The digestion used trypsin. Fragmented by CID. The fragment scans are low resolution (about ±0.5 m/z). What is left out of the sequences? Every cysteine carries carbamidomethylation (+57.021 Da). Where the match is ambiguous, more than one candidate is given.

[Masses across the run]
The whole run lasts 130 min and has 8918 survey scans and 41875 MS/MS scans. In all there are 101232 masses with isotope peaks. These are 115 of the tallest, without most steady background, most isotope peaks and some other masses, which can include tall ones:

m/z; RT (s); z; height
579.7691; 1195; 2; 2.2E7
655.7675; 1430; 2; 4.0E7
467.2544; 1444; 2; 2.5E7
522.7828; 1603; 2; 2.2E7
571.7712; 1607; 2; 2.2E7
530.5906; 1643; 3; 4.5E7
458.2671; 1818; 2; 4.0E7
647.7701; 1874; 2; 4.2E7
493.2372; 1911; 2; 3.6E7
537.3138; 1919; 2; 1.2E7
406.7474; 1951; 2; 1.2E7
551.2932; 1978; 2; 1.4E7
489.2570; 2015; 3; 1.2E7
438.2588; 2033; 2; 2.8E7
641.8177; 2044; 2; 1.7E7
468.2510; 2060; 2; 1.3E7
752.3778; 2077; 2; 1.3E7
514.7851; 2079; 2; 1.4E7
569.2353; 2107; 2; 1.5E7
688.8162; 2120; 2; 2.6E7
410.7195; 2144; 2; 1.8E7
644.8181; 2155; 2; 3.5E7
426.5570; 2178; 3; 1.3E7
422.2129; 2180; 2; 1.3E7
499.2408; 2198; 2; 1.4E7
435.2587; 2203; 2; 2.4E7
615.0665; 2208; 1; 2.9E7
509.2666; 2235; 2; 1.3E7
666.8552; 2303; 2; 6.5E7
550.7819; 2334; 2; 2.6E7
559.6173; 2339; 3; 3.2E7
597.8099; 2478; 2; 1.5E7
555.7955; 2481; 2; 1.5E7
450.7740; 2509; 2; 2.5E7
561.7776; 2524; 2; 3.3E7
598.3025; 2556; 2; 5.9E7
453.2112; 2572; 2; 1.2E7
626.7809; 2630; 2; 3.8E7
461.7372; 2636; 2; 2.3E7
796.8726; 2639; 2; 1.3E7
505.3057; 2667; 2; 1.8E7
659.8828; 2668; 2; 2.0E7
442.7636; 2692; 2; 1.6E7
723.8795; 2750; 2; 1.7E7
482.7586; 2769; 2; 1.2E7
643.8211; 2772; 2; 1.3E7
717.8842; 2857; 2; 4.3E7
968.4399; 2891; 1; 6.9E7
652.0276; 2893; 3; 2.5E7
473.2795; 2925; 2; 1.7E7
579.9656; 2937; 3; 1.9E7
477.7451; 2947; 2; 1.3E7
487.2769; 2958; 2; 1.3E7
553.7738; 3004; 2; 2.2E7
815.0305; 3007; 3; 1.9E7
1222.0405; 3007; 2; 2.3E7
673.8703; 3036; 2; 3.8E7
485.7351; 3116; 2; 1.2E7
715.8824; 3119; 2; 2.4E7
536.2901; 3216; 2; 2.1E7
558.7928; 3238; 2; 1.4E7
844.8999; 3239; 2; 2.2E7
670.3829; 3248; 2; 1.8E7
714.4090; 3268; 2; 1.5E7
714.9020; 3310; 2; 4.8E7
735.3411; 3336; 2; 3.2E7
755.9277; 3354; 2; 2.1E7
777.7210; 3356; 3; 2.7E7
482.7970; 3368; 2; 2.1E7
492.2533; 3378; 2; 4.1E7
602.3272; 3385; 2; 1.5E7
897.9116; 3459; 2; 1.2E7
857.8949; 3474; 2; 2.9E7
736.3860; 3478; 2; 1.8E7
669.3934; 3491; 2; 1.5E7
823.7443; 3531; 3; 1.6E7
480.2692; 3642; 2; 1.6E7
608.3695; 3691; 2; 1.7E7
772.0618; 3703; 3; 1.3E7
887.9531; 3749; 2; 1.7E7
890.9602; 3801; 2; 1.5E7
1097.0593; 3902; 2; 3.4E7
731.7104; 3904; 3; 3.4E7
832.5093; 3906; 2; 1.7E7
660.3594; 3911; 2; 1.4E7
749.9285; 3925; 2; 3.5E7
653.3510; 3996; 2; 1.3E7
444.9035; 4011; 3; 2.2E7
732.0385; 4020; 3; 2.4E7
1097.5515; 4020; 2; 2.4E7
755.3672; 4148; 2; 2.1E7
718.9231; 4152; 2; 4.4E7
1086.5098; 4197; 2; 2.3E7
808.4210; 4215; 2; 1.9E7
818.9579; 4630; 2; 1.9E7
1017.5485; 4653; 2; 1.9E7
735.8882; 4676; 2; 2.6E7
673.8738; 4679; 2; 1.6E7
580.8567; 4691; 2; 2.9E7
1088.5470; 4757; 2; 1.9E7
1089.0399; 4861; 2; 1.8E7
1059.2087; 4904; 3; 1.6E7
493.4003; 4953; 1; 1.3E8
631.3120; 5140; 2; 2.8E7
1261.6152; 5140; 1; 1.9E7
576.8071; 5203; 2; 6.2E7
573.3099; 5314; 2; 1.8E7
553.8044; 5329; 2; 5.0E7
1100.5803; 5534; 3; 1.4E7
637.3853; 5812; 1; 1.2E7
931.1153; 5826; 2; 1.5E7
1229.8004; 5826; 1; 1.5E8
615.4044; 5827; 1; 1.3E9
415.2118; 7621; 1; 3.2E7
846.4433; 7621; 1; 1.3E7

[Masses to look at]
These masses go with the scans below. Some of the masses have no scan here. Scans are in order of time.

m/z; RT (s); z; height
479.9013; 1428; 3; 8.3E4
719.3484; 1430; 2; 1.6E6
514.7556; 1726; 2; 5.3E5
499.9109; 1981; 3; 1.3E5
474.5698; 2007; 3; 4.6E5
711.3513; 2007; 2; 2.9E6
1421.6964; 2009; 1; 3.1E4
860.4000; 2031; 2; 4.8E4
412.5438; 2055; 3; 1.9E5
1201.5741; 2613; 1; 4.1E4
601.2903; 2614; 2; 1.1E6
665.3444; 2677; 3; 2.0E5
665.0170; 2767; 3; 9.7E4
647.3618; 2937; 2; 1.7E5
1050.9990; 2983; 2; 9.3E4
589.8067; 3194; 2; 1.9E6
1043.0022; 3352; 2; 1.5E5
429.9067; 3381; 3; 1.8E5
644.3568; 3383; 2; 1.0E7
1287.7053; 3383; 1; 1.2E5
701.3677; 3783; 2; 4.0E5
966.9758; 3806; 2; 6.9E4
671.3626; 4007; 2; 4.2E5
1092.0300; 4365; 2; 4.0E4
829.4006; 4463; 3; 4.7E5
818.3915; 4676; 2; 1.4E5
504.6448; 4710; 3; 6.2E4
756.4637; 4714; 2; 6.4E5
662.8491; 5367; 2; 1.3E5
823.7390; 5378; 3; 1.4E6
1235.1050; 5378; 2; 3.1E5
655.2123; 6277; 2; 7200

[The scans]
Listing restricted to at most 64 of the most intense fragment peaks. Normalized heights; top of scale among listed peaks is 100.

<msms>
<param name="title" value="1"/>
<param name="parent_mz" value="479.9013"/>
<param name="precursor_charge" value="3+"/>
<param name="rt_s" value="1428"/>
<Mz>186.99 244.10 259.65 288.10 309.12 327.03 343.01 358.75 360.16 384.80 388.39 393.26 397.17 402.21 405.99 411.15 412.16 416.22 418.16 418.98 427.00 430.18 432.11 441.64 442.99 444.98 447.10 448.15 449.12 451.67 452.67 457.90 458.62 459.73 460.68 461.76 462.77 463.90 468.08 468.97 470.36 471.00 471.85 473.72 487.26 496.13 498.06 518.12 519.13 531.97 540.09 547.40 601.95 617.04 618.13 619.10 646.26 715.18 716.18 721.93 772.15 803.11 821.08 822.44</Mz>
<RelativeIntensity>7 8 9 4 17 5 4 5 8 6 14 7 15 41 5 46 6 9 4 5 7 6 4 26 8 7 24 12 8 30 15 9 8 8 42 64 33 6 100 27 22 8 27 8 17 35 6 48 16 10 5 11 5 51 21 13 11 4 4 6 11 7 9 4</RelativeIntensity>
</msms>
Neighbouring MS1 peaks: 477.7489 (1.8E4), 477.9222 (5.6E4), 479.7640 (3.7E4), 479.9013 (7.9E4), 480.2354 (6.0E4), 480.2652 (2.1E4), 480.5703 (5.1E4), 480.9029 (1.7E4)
Likeliest peptide: EAGTTM(+15.99)DVVAAQTK
Match probability: 99%
Explained peaks: y5 2+ (259.65), y6 2+ (309.12), y7 2+ (358.75), b8-H2O 2+ (402.21), b8 2+ (411.15), y8 2+ (416.22), y4-NH3 (430.18), y4 (447.10), b9-H2O 2+ (451.67), b9 2+ (460.68), b10-H2O 2+ (487.26), b10 2+ (496.13), y5 (518.12), y5 isotope (519.13), b11 2+ or y10-NH3 2+ (531.97), y10 2+ (540.09), y6 (617.04), y6 isotope (618.13), y7 (716.18), b8 (821.08)

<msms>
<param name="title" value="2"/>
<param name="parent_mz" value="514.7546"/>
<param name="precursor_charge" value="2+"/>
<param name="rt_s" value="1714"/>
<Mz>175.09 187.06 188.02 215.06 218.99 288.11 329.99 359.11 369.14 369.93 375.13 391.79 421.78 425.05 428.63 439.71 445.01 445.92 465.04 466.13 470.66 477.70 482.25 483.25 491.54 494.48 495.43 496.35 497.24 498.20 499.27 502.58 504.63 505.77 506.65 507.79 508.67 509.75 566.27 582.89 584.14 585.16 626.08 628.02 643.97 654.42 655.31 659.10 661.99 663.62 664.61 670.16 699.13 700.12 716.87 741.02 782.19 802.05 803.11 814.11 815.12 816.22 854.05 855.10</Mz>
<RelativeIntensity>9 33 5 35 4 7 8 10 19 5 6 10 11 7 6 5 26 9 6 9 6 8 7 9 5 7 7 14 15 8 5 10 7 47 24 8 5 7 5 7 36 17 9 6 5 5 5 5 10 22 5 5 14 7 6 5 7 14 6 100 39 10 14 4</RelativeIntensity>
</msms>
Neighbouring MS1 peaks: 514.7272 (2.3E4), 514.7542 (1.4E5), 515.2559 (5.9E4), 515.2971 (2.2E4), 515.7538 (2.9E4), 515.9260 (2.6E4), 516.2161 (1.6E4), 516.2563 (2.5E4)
Likeliest peptide: DVDDPQALR
Match probability: 99%
Explained peaks: y1 (175.09), a2 (187.06), b2 (215.06), y2 (288.11), b3 (329.99), y3 (359.11), b4 (445.01), b4 isotope (445.92), precursor-H2O 2+ (505.77), y5 (584.14), y5 isotope (585.16), b6 (670.16), y6 (699.13), y6 isotope (700.12), b7 (741.02), y7 (814.11), y7 isotope (815.12), b8 (854.05), b8 isotope (855.10)

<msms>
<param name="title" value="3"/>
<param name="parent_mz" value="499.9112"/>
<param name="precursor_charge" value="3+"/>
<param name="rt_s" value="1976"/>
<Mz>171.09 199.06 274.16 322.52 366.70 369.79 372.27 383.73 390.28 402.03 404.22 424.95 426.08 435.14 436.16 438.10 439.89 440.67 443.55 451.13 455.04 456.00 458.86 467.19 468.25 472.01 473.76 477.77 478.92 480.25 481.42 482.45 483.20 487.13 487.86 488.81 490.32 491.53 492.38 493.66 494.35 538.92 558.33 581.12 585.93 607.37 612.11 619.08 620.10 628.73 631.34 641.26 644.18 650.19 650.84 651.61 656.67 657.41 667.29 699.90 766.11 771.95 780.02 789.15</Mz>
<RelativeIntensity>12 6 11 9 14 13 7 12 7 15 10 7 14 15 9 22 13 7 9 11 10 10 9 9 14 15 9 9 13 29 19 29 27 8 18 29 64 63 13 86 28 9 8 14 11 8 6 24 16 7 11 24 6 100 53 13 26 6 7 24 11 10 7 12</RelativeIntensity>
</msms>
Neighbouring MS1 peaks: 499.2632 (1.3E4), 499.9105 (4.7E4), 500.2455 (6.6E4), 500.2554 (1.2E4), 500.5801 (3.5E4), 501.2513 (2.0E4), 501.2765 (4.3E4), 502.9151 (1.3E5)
Likeliest peptide: VVDDHSIIEDEAR
Match probability: 95%
Explained peaks: a2 (171.09), b2 (199.06), y6 2+ (366.70), b7 2+ (383.73), y8 2+ or y12 3+ (467.19), y4 (490.32), y5 (619.08), y11 2+ (650.19), y12 2+ (699.90)

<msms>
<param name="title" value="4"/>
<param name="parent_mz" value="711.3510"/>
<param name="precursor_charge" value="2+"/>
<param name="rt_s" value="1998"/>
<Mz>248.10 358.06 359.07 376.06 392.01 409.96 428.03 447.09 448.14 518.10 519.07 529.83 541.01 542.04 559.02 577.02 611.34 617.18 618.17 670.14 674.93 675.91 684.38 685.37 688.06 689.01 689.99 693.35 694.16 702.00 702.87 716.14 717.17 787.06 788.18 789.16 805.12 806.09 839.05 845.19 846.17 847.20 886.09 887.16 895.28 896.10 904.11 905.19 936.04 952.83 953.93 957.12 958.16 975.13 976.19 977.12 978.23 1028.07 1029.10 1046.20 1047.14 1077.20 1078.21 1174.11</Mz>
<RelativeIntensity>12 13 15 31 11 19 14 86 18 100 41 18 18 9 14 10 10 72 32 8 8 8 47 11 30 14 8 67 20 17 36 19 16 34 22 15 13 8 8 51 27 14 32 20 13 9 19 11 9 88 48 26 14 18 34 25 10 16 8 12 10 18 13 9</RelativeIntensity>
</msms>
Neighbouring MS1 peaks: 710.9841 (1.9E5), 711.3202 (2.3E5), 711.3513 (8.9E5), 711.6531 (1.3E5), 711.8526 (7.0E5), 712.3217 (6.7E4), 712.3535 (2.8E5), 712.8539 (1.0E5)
Against scan 1, this peptide measures about 15.99 Da lighter. The peaks in common include scan 1's y4, y5, y6 and y7. Shifted by that mass: scan 1's b8 to 805.12.
Likeliest peptide: EAGTTMDVVAAQTK
Match probability: 98%
Explained peaks: y2 (248.10), y3-H2O (358.06), b4 or y3-NH3 (359.07), y3 (376.06), y4 (447.09), y4 isotope (448.14), y5 (518.10), y5 isotope (519.07), y12 2+ (611.34), y6 (617.18), y6 isotope (618.17), b7-H2O (688.06), b7-H2O isotope (689.01), y7 (716.14), b8 (805.12), b8 isotope (806.09), b9 (904.11), b9 isotope (905.19), b11 (1046.20)

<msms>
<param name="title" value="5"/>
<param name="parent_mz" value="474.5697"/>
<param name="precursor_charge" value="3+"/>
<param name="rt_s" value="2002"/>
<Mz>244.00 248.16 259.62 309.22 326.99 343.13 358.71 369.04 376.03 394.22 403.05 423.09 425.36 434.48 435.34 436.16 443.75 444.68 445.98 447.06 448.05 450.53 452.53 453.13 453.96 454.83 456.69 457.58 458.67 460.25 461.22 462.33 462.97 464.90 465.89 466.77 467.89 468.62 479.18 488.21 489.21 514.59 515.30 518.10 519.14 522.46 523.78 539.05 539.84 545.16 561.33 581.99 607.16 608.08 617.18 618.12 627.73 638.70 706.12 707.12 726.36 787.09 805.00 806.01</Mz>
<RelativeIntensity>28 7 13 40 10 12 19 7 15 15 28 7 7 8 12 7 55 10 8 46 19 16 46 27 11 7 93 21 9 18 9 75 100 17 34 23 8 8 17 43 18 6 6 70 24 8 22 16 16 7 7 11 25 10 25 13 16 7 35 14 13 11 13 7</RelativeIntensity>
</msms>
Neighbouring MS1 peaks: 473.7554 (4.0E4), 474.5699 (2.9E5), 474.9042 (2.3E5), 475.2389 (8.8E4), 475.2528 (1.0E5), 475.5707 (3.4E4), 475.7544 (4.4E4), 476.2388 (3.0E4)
The same neutral mass as scan 4, in a different charge state and at about the same time. Recurring here: that scan's y3, y4, y5 and y6.
Likeliest peptide: EAGTTMDVVAAQTK
Match probability: 99%
Explained peaks: y5 2+ (259.62), y6 2+ (309.22), y7 2+ (358.71), y3 (376.03), b8 2+ (403.05), b9-H2O 2+ (443.75), y4 (447.06), y4 isotope (448.05), b9 2+ (452.53), precursor-H2O 3+ (468.62), b10-H2O 2+ (479.18), b10 2+ (488.21), b11-H2O 2+ (514.59), y5 (518.10), y5 isotope (519.14), y6 (617.18), y6 isotope (618.12), b7 (706.12), b7 isotope (707.12)

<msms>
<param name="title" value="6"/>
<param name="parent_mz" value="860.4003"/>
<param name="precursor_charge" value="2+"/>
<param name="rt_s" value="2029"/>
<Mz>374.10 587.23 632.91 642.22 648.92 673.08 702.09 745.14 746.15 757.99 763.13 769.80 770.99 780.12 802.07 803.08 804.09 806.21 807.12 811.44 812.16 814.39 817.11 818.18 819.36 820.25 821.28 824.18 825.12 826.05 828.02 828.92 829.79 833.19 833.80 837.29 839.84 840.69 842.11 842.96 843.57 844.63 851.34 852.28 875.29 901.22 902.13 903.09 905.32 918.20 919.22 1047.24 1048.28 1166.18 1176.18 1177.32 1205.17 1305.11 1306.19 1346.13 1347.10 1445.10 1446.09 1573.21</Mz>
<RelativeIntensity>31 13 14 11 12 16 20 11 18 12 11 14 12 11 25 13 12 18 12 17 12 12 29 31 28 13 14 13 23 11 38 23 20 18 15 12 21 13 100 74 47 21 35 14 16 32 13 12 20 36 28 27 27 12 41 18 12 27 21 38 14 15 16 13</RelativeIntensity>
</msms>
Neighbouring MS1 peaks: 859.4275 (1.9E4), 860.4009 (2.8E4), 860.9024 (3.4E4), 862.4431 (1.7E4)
Likeliest peptide: IDSVEEETDDNVVQK
Match probability: 99%
Explained peaks: y3 (374.10), y5 (587.23), b6 (673.08), y6 (702.09), y13 2+ (746.15), b7 (802.07), b7 isotope (803.08), y7 (817.11), precursor-H2O 2+ (851.34), y8-NH3 (901.22), y8-NH3 isotope (902.13), y8 (918.20), y9 (1047.24), y10 (1176.18), y10 isotope (1177.32), y11 (1305.11), y11 isotope (1306.19), b12 (1346.13), b12 isotope (1347.10)

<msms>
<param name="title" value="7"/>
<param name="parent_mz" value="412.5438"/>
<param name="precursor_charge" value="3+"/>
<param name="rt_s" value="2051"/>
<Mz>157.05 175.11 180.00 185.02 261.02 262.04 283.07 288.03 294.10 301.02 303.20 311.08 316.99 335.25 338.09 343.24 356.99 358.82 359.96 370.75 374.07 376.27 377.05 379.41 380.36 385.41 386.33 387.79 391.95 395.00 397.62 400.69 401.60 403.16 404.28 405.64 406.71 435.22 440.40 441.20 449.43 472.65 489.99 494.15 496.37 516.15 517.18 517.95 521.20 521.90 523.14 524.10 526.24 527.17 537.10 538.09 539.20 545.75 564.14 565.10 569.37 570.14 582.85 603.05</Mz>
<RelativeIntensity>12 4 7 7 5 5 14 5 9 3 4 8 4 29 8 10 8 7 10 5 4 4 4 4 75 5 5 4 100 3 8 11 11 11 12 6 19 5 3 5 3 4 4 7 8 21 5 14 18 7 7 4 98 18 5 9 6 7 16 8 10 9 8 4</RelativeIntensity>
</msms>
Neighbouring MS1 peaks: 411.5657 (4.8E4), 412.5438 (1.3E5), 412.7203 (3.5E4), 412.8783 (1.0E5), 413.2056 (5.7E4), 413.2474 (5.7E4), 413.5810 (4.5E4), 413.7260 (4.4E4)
Likeliest peptide: unknown

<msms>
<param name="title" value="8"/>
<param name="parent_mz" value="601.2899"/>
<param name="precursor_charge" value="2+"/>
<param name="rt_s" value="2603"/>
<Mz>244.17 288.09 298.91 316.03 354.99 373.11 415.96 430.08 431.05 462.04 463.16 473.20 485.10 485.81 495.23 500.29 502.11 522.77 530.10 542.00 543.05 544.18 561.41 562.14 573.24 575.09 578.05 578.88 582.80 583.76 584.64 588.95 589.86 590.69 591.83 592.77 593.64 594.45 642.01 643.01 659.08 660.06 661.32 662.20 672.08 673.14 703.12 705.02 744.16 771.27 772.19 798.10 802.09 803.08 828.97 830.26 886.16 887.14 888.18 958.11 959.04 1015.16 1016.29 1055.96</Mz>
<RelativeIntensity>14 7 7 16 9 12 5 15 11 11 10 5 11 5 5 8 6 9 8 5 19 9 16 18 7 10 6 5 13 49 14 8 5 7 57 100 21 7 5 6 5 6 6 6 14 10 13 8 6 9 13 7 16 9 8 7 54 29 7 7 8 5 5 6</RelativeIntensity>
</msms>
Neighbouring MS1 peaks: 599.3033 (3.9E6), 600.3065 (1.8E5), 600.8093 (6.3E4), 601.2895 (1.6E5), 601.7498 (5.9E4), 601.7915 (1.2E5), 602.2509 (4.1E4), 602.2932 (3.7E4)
Likeliest peptide: WEDVEIGEPK
Match probability: 99%
Explained peaks: y2 (244.17), a2 (288.09), b2 (316.03), y3-H2O (354.99), y3 (373.11), y4 (430.08), b3 (431.05), a4 (502.11), b4 (530.10), y5 (543.05), y5 isotope (544.18), precursor-H2O 2+ (591.83), b5 (659.08), y6 (672.08), y7 (771.27), b6 (772.19), y8 (886.16), y8 isotope (887.14)

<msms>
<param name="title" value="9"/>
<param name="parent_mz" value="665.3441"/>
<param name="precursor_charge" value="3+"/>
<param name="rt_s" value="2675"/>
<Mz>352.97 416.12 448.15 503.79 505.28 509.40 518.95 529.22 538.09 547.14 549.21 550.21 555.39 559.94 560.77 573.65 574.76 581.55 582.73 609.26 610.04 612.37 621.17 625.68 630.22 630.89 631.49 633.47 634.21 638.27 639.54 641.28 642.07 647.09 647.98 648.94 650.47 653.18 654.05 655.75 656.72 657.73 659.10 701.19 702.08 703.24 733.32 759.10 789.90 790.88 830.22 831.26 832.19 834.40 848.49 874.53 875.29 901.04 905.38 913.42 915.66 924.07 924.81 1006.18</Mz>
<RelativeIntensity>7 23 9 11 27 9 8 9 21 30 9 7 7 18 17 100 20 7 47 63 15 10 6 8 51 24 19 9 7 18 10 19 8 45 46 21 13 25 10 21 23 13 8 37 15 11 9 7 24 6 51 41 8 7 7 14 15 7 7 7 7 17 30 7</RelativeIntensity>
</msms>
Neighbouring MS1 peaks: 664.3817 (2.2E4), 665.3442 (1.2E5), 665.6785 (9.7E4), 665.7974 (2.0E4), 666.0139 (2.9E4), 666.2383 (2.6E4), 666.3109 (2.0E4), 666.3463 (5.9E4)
Likeliest peptide: AINAAHVEAESAEN(+0.98)GIGLVK
Match probability: 95%
Explained peaks: b4-NH3 (352.97), y4 (416.12), b10 2+ (503.79), y5 (529.22), b11 2+ (547.14), b12-H2O 2+ (573.65), b12 2+ (582.73), b13-H2O 2+ (638.27), b13 2+ (647.09), y7 (701.19), y7 isotope (702.08), b15 2+ (733.32), b16 2+ (789.90), y8 (830.22), y17 2+ (848.49), b18 2+ (875.29), y18 2+ (905.38), b19 2+ (924.81), b10 (1006.18)

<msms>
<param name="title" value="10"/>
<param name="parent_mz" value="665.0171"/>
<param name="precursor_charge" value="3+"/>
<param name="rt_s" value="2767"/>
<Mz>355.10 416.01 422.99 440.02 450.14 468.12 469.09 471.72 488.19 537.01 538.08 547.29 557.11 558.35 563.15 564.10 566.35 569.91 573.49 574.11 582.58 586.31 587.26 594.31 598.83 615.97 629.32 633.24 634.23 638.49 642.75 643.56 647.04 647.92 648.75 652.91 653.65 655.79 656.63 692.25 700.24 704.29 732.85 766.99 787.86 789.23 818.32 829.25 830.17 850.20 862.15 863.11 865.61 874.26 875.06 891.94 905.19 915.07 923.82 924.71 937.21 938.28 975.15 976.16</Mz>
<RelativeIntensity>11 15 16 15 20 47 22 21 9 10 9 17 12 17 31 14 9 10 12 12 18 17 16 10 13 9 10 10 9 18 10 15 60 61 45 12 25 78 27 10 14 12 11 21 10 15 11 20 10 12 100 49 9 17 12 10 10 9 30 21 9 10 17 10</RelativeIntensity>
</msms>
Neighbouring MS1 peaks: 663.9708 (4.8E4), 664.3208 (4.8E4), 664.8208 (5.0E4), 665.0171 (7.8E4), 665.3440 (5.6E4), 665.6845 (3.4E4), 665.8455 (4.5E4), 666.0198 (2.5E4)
Compared with scan 9, this peptide measures about 0.98 Da lighter. Recurring here: that scan's b11 2+, b13 2+, b15 2+ and y18 2+.
Likeliest peptide: AINAAHVEAESAENGIGLVK
Match probability: 99%
Explained peaks: b11 2+ (547.29), y6 (586.31), y12 2+ (594.31), b13 2+ (647.04), b14 2+ (704.29), b15 2+ (732.85), y18 2+ (905.19)

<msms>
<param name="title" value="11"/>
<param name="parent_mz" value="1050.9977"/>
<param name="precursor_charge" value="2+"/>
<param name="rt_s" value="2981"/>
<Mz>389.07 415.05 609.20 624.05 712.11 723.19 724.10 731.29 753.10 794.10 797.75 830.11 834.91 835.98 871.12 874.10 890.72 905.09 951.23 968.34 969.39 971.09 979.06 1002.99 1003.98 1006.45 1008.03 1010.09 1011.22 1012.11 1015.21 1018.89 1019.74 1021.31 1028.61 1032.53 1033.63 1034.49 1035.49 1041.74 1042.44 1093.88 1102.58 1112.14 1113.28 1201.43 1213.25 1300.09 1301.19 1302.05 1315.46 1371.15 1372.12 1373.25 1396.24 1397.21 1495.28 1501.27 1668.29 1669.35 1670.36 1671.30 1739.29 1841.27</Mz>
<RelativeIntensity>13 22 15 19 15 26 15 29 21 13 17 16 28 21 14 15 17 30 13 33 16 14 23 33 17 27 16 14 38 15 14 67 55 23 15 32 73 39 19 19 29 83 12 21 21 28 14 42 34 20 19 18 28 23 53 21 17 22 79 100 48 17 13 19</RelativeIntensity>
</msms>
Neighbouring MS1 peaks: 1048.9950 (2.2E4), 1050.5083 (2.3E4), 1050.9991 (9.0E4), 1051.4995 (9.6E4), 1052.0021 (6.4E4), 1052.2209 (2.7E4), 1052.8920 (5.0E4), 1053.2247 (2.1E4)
Likeliest peptide: LM(+15.99)TAPAEASTGSSSANWLYK
Match probability: 90%
Explained peaks: b4-H2O (415.05), y4 (609.20), b7-H2O (712.11), y5 (723.19), y5 isotope (724.10), y6 (794.10), y16 2+ (834.91), y8-NH3 (951.23), y8 (968.34), y8 isotope (969.39), precursor-H2O 2+ (1041.74), y11 (1213.25)

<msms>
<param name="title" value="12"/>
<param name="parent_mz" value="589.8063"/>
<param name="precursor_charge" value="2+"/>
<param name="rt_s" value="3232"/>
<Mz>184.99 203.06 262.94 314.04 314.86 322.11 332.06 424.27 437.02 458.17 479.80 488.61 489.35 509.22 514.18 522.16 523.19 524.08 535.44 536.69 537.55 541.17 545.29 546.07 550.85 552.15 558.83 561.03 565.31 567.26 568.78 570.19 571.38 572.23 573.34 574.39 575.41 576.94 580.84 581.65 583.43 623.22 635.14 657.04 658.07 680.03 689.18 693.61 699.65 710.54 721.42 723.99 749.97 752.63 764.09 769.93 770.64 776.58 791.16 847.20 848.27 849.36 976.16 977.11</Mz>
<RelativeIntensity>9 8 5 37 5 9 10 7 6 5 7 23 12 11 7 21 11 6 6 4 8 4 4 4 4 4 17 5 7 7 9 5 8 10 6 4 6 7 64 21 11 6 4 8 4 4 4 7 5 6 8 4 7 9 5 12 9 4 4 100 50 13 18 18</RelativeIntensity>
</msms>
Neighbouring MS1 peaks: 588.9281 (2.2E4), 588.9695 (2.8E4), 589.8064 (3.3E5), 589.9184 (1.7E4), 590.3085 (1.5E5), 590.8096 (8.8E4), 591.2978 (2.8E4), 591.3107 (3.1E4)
Likeliest peptide: TTEPDISIFR
Match probability: 99%
Explained peaks: b2-H2O (184.99), b2 (203.06), b3-H2O (314.04), y2 (322.11), b3 (332.06), y7 2+ (424.27), y8 2+ (488.61), y4 (522.16), precursor-H2O 2+ (580.84), y7 (847.20), y7 isotope (848.27)

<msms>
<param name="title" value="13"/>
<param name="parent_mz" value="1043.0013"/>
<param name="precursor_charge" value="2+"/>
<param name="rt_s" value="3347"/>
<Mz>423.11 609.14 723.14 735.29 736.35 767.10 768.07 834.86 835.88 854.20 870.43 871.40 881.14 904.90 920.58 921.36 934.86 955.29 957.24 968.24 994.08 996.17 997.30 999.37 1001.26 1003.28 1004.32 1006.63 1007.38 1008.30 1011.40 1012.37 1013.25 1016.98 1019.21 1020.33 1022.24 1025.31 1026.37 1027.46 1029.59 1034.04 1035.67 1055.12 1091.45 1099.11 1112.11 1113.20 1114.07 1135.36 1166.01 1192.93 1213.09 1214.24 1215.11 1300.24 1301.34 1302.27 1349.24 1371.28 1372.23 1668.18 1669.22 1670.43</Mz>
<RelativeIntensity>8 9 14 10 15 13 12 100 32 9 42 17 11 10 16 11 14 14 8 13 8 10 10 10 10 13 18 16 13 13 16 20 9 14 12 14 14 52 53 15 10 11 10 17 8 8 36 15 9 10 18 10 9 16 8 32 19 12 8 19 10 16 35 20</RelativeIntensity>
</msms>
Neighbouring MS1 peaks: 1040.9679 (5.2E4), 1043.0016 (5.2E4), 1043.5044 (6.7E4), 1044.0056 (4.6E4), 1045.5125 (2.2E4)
Compared with scan 11, the neutral mass is about 15.99 Da lighter. The peaks in common include that scan's y4, y5, y8, y11 and y16 2+.
Likeliest peptide: LMTAPAEASTGSSSANWLYK
Match probability: 99%
Explained peaks: y3 (423.11), y4 (609.14), y5 (723.14), b8-H2O (767.10), y16 2+ (834.86), b9-H2O (854.20), y17 2+ (870.43), y7 (881.14), y18 2+ (920.58), y8 (968.24), y9 (1055.12), b12-H2O (1099.11), y10 (1112.11), y10 isotope (1113.20), y11 (1213.09), y12 (1300.24), y12 isotope (1301.34), y13 (1371.28), y13 isotope (1372.23)

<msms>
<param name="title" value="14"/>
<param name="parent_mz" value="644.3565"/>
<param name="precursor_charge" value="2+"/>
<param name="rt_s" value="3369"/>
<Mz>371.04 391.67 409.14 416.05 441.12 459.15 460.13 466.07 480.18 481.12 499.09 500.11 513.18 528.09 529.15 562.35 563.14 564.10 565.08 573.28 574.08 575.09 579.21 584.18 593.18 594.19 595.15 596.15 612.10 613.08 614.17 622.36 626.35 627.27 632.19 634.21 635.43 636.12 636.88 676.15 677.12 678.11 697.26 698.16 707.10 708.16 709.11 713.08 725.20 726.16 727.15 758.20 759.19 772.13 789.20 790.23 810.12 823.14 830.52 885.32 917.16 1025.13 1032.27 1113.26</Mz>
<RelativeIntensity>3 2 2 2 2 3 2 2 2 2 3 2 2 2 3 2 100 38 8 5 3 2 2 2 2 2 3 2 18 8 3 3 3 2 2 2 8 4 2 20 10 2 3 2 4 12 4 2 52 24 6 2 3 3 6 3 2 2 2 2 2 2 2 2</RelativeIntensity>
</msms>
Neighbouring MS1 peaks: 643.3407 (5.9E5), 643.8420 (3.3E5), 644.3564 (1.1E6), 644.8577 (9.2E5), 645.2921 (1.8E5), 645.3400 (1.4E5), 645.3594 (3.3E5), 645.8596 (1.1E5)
Likeliest peptide: AALDQLLPYQR
Match probability: 99%
Explained peaks: b4 (371.04), y7 2+ (459.15), y3 (466.07), b5 (499.09), y4 (563.14), y4 isotope (564.10), y9 2+ (573.28), b6-H2O (594.19), b6-NH3 (595.15), b6 (612.10), b6 isotope (613.08), precursor-H2O 2+ (635.43), y5 (676.15), y5 isotope (677.12), a7 (697.26), b7-NH3 (708.16), b7-NH3 isotope (709.11), b7 (725.20), b7 isotope (726.16), y6 (789.20), y6 isotope (790.23), y8 (1032.27)

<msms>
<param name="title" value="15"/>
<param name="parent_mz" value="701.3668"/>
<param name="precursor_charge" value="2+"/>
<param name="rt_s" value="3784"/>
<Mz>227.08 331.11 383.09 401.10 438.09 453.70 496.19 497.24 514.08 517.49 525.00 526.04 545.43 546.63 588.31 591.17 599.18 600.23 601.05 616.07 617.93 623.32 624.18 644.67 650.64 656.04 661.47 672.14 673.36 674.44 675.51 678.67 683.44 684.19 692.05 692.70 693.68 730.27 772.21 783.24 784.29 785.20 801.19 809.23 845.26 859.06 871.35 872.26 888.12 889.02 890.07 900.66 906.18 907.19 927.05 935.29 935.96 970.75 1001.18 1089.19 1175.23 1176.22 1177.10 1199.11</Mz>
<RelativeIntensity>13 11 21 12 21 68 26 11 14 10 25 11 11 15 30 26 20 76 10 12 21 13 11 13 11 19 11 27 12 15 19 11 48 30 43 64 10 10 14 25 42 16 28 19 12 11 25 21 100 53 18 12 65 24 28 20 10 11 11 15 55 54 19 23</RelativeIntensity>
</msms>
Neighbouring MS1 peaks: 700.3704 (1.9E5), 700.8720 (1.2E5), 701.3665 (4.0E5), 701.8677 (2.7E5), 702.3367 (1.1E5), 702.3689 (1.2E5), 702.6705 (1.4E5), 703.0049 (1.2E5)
Likeliest peptide: LLSSISEFSSFGK
Match probability: 99%
Explained peaks: b2 (227.08), b4-H2O (383.09), b4 or y7 2+ (401.10), y4 (438.09), b5 (514.08), y5 (525.00), y5 isotope (526.04), y11 2+ (588.31), y12 2+ (644.67), y6 (672.14), precursor-H2O 2+ (692.05), b7 (730.27), y7 (801.19), y8 (888.12), y8 isotope (889.02), y9 (1001.18), y11 (1175.23)

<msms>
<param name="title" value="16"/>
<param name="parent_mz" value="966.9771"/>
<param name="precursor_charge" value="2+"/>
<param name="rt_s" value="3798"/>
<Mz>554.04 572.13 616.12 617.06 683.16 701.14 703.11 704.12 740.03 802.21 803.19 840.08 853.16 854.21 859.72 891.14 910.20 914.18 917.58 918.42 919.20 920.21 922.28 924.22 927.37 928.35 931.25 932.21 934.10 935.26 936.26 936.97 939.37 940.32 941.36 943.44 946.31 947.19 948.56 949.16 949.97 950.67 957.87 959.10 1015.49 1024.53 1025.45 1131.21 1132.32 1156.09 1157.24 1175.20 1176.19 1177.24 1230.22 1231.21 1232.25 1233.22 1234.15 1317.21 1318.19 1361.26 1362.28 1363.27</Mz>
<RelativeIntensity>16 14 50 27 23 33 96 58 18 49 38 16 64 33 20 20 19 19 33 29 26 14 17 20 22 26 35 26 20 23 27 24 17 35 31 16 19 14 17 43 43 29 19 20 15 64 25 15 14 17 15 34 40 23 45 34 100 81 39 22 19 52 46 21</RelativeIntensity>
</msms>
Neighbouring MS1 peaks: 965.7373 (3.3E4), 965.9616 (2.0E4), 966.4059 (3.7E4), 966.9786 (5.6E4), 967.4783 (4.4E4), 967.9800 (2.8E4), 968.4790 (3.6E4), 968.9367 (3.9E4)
Likeliest peptide: TLDEIEGPFEVSPDGTVK
Match probability: 85%
Could also be: another sequence or form (prob. 15%)
Explained peaks: b5-H2O (554.04), b5 (572.13), y6 (616.12), b6-H2O (683.16), b6 (701.14), y7 (703.11), b7-H2O (740.03), y8 (802.21), y16 2+ (859.72), y9-NH3 (914.18), y9 (931.25), y9 isotope (932.21), precursor-H2O 2+ (957.87), b10 (1131.21), y11 (1175.20), b11 (1230.22), b11 isotope (1231.21), y12 (1232.25), y12 isotope (1233.22), y13 (1361.26), y13 isotope (1362.28)

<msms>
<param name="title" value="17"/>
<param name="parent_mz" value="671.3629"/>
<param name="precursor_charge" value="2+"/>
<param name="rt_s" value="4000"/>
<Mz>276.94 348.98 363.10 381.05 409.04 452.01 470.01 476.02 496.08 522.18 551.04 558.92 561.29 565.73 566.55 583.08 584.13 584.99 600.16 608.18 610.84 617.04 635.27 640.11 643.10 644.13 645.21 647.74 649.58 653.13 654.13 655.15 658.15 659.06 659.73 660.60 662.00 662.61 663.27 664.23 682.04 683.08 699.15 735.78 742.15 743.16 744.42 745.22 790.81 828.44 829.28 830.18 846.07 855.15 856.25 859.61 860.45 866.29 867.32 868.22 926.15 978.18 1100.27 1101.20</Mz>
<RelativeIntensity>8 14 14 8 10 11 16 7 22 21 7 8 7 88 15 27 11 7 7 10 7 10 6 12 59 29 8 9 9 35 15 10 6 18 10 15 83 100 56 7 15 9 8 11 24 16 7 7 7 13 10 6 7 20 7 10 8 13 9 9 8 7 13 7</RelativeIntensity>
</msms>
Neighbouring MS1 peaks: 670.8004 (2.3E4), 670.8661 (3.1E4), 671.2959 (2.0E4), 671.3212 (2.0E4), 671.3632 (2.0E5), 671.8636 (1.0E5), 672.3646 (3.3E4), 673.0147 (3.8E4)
Likeliest peptide: QLSSALVFFSSR
Match probability: 99%
Explained peaks: y3 (348.98), b5-NH3 (470.01), y4 (496.08), b6-NH3 (583.08), b6-NH3 isotope (584.13), b6 (600.16), y5 (643.10), y5 isotope (644.13), precursor-H2O 2+ (662.61), precursor-NH3 2+ (663.27), b7 (699.15), y6 (742.15), y7 (855.15), y7 isotope (856.25), y10 (1100.27), y10 isotope (1101.20)

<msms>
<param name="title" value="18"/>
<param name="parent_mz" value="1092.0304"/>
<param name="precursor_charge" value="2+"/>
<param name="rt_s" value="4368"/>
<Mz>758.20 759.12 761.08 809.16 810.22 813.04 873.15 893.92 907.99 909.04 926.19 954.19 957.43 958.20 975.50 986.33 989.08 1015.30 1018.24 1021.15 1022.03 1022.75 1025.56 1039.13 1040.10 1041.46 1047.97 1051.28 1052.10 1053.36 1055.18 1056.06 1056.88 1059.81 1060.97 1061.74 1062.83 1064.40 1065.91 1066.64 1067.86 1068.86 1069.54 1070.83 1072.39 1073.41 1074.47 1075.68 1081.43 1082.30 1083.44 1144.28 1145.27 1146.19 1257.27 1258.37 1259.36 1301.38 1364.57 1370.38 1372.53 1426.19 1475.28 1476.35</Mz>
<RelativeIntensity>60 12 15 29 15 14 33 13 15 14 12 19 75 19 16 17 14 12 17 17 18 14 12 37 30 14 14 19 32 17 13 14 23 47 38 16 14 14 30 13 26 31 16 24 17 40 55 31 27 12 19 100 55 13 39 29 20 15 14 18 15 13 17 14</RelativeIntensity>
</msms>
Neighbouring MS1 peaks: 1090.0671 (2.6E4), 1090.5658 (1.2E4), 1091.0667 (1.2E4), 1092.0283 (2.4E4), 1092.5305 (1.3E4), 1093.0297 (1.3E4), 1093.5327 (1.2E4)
Likeliest peptide: FSM(+15.99)N(+0.98)GCVLIGTLDGANVEIR
Match probability: 30%
Could also be: another sequence or form (prob. 70%)
Explained peaks: y7 (758.20), y7 isotope (759.12), b7 (813.04), y8 (873.15), b8-H2O (907.99), b8 (926.19), y9 (986.33), y19 2+ (1018.24), b9-H2O (1021.15), b9-NH3 (1022.03), b9 (1039.13), b9 isotope (1040.10), y11 (1144.28), y11 isotope (1145.27), y12 (1257.27), y12 isotope (1258.37), y13 (1370.38)

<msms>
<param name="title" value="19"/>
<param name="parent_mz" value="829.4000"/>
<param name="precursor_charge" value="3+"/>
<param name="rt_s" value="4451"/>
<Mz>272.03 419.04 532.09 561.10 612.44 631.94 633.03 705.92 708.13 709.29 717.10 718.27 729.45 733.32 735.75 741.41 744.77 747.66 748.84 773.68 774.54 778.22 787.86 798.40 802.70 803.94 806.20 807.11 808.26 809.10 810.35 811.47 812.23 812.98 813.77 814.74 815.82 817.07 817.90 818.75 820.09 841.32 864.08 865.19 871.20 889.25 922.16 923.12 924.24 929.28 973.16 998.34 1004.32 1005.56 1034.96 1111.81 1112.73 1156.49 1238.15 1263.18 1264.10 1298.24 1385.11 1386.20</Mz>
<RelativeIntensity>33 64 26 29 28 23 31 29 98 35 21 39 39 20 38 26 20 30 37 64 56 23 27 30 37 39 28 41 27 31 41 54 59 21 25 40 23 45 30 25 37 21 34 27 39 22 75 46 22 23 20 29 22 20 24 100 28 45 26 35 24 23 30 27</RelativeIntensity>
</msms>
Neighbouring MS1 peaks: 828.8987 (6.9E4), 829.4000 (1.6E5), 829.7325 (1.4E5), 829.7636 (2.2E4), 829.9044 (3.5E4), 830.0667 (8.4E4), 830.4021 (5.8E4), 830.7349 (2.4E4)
Likeliest peptide: TYPEEMIQTGISTIDVM(+15.99)N(+0.98)SIAR
Match probability: 80%
Could also be: another sequence or form (prob. 20%)
Explained peaks: y5 (561.10), y11 2+ (612.44), b11 2+ (631.94), y6 (708.13), y6 isotope (709.29), b13-H2O 2+ (717.10), y14 2+ (747.66), b14-H2O 2+ (773.68), y7 (807.11), y7 isotope (808.26), y15 2+ (812.23), b7 (864.08), y8 (922.16), y8 isotope (923.12), y18 2+ (998.34), y20 2+ or b20-H2O 2+ (1111.81), b21 2+ (1156.49)

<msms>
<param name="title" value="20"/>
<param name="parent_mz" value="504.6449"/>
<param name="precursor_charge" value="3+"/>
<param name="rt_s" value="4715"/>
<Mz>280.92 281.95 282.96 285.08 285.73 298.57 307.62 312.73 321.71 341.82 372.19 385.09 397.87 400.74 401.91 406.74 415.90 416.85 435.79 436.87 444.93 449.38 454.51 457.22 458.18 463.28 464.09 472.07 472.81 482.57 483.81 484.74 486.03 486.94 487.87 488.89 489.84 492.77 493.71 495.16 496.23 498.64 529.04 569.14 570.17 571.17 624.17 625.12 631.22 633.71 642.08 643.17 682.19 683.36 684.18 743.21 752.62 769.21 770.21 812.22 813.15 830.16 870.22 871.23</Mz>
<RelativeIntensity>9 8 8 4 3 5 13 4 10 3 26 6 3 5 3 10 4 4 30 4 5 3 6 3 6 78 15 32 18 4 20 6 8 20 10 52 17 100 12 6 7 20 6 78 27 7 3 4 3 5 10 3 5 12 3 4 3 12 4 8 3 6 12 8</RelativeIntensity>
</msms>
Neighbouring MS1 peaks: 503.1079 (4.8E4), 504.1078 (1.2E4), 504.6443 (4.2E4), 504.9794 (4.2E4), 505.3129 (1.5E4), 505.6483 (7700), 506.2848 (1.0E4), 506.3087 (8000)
Likeliest peptide: WLQTITSLPILVK
Match probability: 99%
Explained peaks: b6 2+ (372.19), y7 2+ (385.09), b7-H2O 2+ (406.74), y8 2+ (435.79), b8-H2O 2+ (463.28), y4 (472.07), y9 2+ (492.77), precursor-H2O 3+ (498.64), b4 (529.04), y5 (569.14), y5 isotope (570.17), b5 (642.08), b5 isotope (643.17), y6 (682.19), b12 2+ (683.36), b6 (743.21), y7 (769.21), y7 isotope (770.21), b7 (830.16), y8 (870.22), y8 isotope (871.23)

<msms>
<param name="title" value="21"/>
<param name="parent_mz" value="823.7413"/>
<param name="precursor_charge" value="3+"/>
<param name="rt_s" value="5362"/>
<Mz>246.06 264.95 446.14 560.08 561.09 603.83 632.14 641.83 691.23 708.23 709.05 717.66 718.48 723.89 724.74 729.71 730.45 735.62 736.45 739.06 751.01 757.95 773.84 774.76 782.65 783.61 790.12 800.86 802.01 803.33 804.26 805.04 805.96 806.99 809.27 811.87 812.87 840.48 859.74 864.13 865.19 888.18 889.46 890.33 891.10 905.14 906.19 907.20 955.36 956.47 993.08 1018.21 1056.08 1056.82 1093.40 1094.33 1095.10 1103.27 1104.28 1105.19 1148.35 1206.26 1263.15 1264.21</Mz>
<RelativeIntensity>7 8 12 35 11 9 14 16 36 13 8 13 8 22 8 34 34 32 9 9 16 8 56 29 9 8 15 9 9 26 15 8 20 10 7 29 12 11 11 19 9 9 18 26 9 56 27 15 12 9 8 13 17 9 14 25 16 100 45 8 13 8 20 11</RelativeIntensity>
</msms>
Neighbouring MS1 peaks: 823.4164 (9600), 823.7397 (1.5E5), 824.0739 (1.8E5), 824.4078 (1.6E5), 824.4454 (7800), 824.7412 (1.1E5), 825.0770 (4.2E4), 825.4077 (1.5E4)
Likeliest peptide: TYPEEMIQTGISTIDVMNSIAR
Match probability: 99%
Explained peaks: y2 (246.06), b2 (264.95), y4 (446.14), y5 (560.08), y5 isotope (561.09), y11 2+ (603.83), b11 2+ (632.14), y6 (691.23), y14 2+ (739.06), b6 (751.01), b14-H2O 2+ (773.84), b14 2+ (782.65), y7 (790.12), y15 2+ (803.33), b15 2+ (840.48), y16 2+ (859.74), b7 (864.13), b7 isotope (865.19), y8-NH3 (888.18), y8 (905.14), y8 isotope (906.19), b17 2+ (955.36), y9 (1018.21), b19 2+ (1056.08), b9 (1093.40), y20 2+ or b20-H2O 2+ (1103.27), b21 2+ (1148.35), y11 (1206.26)

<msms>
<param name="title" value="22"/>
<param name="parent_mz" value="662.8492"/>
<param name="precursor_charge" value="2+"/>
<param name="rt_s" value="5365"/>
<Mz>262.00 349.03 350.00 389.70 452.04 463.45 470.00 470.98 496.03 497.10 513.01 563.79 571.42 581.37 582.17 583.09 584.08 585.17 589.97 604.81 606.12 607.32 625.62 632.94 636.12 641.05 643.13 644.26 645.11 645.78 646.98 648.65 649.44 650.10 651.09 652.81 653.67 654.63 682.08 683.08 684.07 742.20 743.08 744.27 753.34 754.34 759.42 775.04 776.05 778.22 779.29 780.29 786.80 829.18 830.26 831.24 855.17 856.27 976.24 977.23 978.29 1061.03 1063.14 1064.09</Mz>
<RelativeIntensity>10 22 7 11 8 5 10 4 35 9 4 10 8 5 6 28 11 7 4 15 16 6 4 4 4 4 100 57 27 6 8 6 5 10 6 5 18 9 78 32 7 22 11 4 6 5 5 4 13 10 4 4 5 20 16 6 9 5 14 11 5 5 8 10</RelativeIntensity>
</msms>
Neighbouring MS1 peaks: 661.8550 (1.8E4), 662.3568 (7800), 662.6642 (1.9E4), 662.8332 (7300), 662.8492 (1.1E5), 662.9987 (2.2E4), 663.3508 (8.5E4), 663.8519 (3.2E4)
Compared with scan 17, the neutral mass is about 17.03 Da lighter. The peaks in common include scan 17's y3, y4, y5, y6 and y7. Moved by the same mass: scan 17's b6 to 583.09, b7 to 682.08.
Likeliest peptide: (-17.03)-QLSSALVFFSSR
Match probability: 99%
Explained peaks: y2 (262.00), y3 (349.03), b5-H2O (452.04), b5 (470.00), b5 isotope (470.98), y4 (496.03), y4 isotope (497.10), b6 (583.09), b6 isotope (584.08), y5 (643.13), precursor-H2O 2+ (653.67), b7 (682.08), b7 isotope (683.08), y6 (742.20), y6 isotope (743.08), b8 (829.18), y7 (855.17), y7 isotope (856.27), b9 (976.24), b9 isotope (977.23)

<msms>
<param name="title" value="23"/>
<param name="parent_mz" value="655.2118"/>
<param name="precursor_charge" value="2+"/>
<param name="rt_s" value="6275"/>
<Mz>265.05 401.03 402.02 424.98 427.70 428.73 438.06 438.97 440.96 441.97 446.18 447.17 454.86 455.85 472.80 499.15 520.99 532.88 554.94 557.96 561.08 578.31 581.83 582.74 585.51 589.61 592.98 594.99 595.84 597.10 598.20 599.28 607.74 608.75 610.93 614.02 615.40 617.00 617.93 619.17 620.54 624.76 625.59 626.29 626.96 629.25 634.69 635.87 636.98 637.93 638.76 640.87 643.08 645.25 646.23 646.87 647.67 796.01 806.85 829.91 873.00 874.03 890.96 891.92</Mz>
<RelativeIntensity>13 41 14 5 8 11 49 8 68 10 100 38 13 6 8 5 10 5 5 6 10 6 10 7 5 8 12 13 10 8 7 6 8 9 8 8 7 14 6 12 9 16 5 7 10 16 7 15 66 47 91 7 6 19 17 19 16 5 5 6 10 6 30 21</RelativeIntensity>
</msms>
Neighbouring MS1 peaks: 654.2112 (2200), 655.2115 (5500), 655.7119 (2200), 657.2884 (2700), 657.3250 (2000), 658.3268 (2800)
Likeliest peptide: no peptide assigned

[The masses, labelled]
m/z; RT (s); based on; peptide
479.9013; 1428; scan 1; EAGTTM(+15.99)DVVAAQTK
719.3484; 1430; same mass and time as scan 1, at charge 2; EAGTTM(+15.99)DVVAAQTK
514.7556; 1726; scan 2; DVDDPQALR
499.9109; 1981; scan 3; VVDDHSIIEDEAR
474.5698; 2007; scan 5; EAGTTMDVVAAQTK
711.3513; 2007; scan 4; EAGTTMDVVAAQTK
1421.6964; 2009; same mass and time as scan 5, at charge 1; EAGTTMDVVAAQTK
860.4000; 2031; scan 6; IDSVEEETDDNVVQK
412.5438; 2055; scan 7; not assigned
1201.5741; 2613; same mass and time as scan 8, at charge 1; WEDVEIGEPK
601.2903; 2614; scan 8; WEDVEIGEPK
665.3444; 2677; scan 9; AINAAHVEAESAEN(+0.98)GIGLVK
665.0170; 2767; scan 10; AINAAHVEAESAENGIGLVK
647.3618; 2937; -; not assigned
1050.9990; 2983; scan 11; LM(+15.99)TAPAEASTGSSSANWLYK
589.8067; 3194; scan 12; TTEPDISIFR
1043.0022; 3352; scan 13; LMTAPAEASTGSSSANWLYK
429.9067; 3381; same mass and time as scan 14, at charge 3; AALDQLLPYQR
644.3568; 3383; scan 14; AALDQLLPYQR
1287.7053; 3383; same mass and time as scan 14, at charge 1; AALDQLLPYQR
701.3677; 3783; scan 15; LLSSISEFSSFGK
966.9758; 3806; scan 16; TLDEIEGPFEVSPDGTVK
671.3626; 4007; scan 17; QLSSALVFFSSR
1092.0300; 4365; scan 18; FSM(+15.99)N(+0.98)GCVLIGTLDGANVEIR (only a guess)
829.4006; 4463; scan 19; TYPEEMIQTGISTIDVM(+15.99)N(+0.98)SIAR (uncertain)
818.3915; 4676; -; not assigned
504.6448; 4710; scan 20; WLQTITSLPILVK
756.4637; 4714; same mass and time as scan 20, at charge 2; WLQTITSLPILVK
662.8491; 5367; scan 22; (-17.03)-QLSSALVFFSSR
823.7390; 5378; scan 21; TYPEEMIQTGISTIDVMNSIAR
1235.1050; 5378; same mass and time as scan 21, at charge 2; TYPEEMIQTGISTIDVMNSIAR
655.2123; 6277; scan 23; not assigned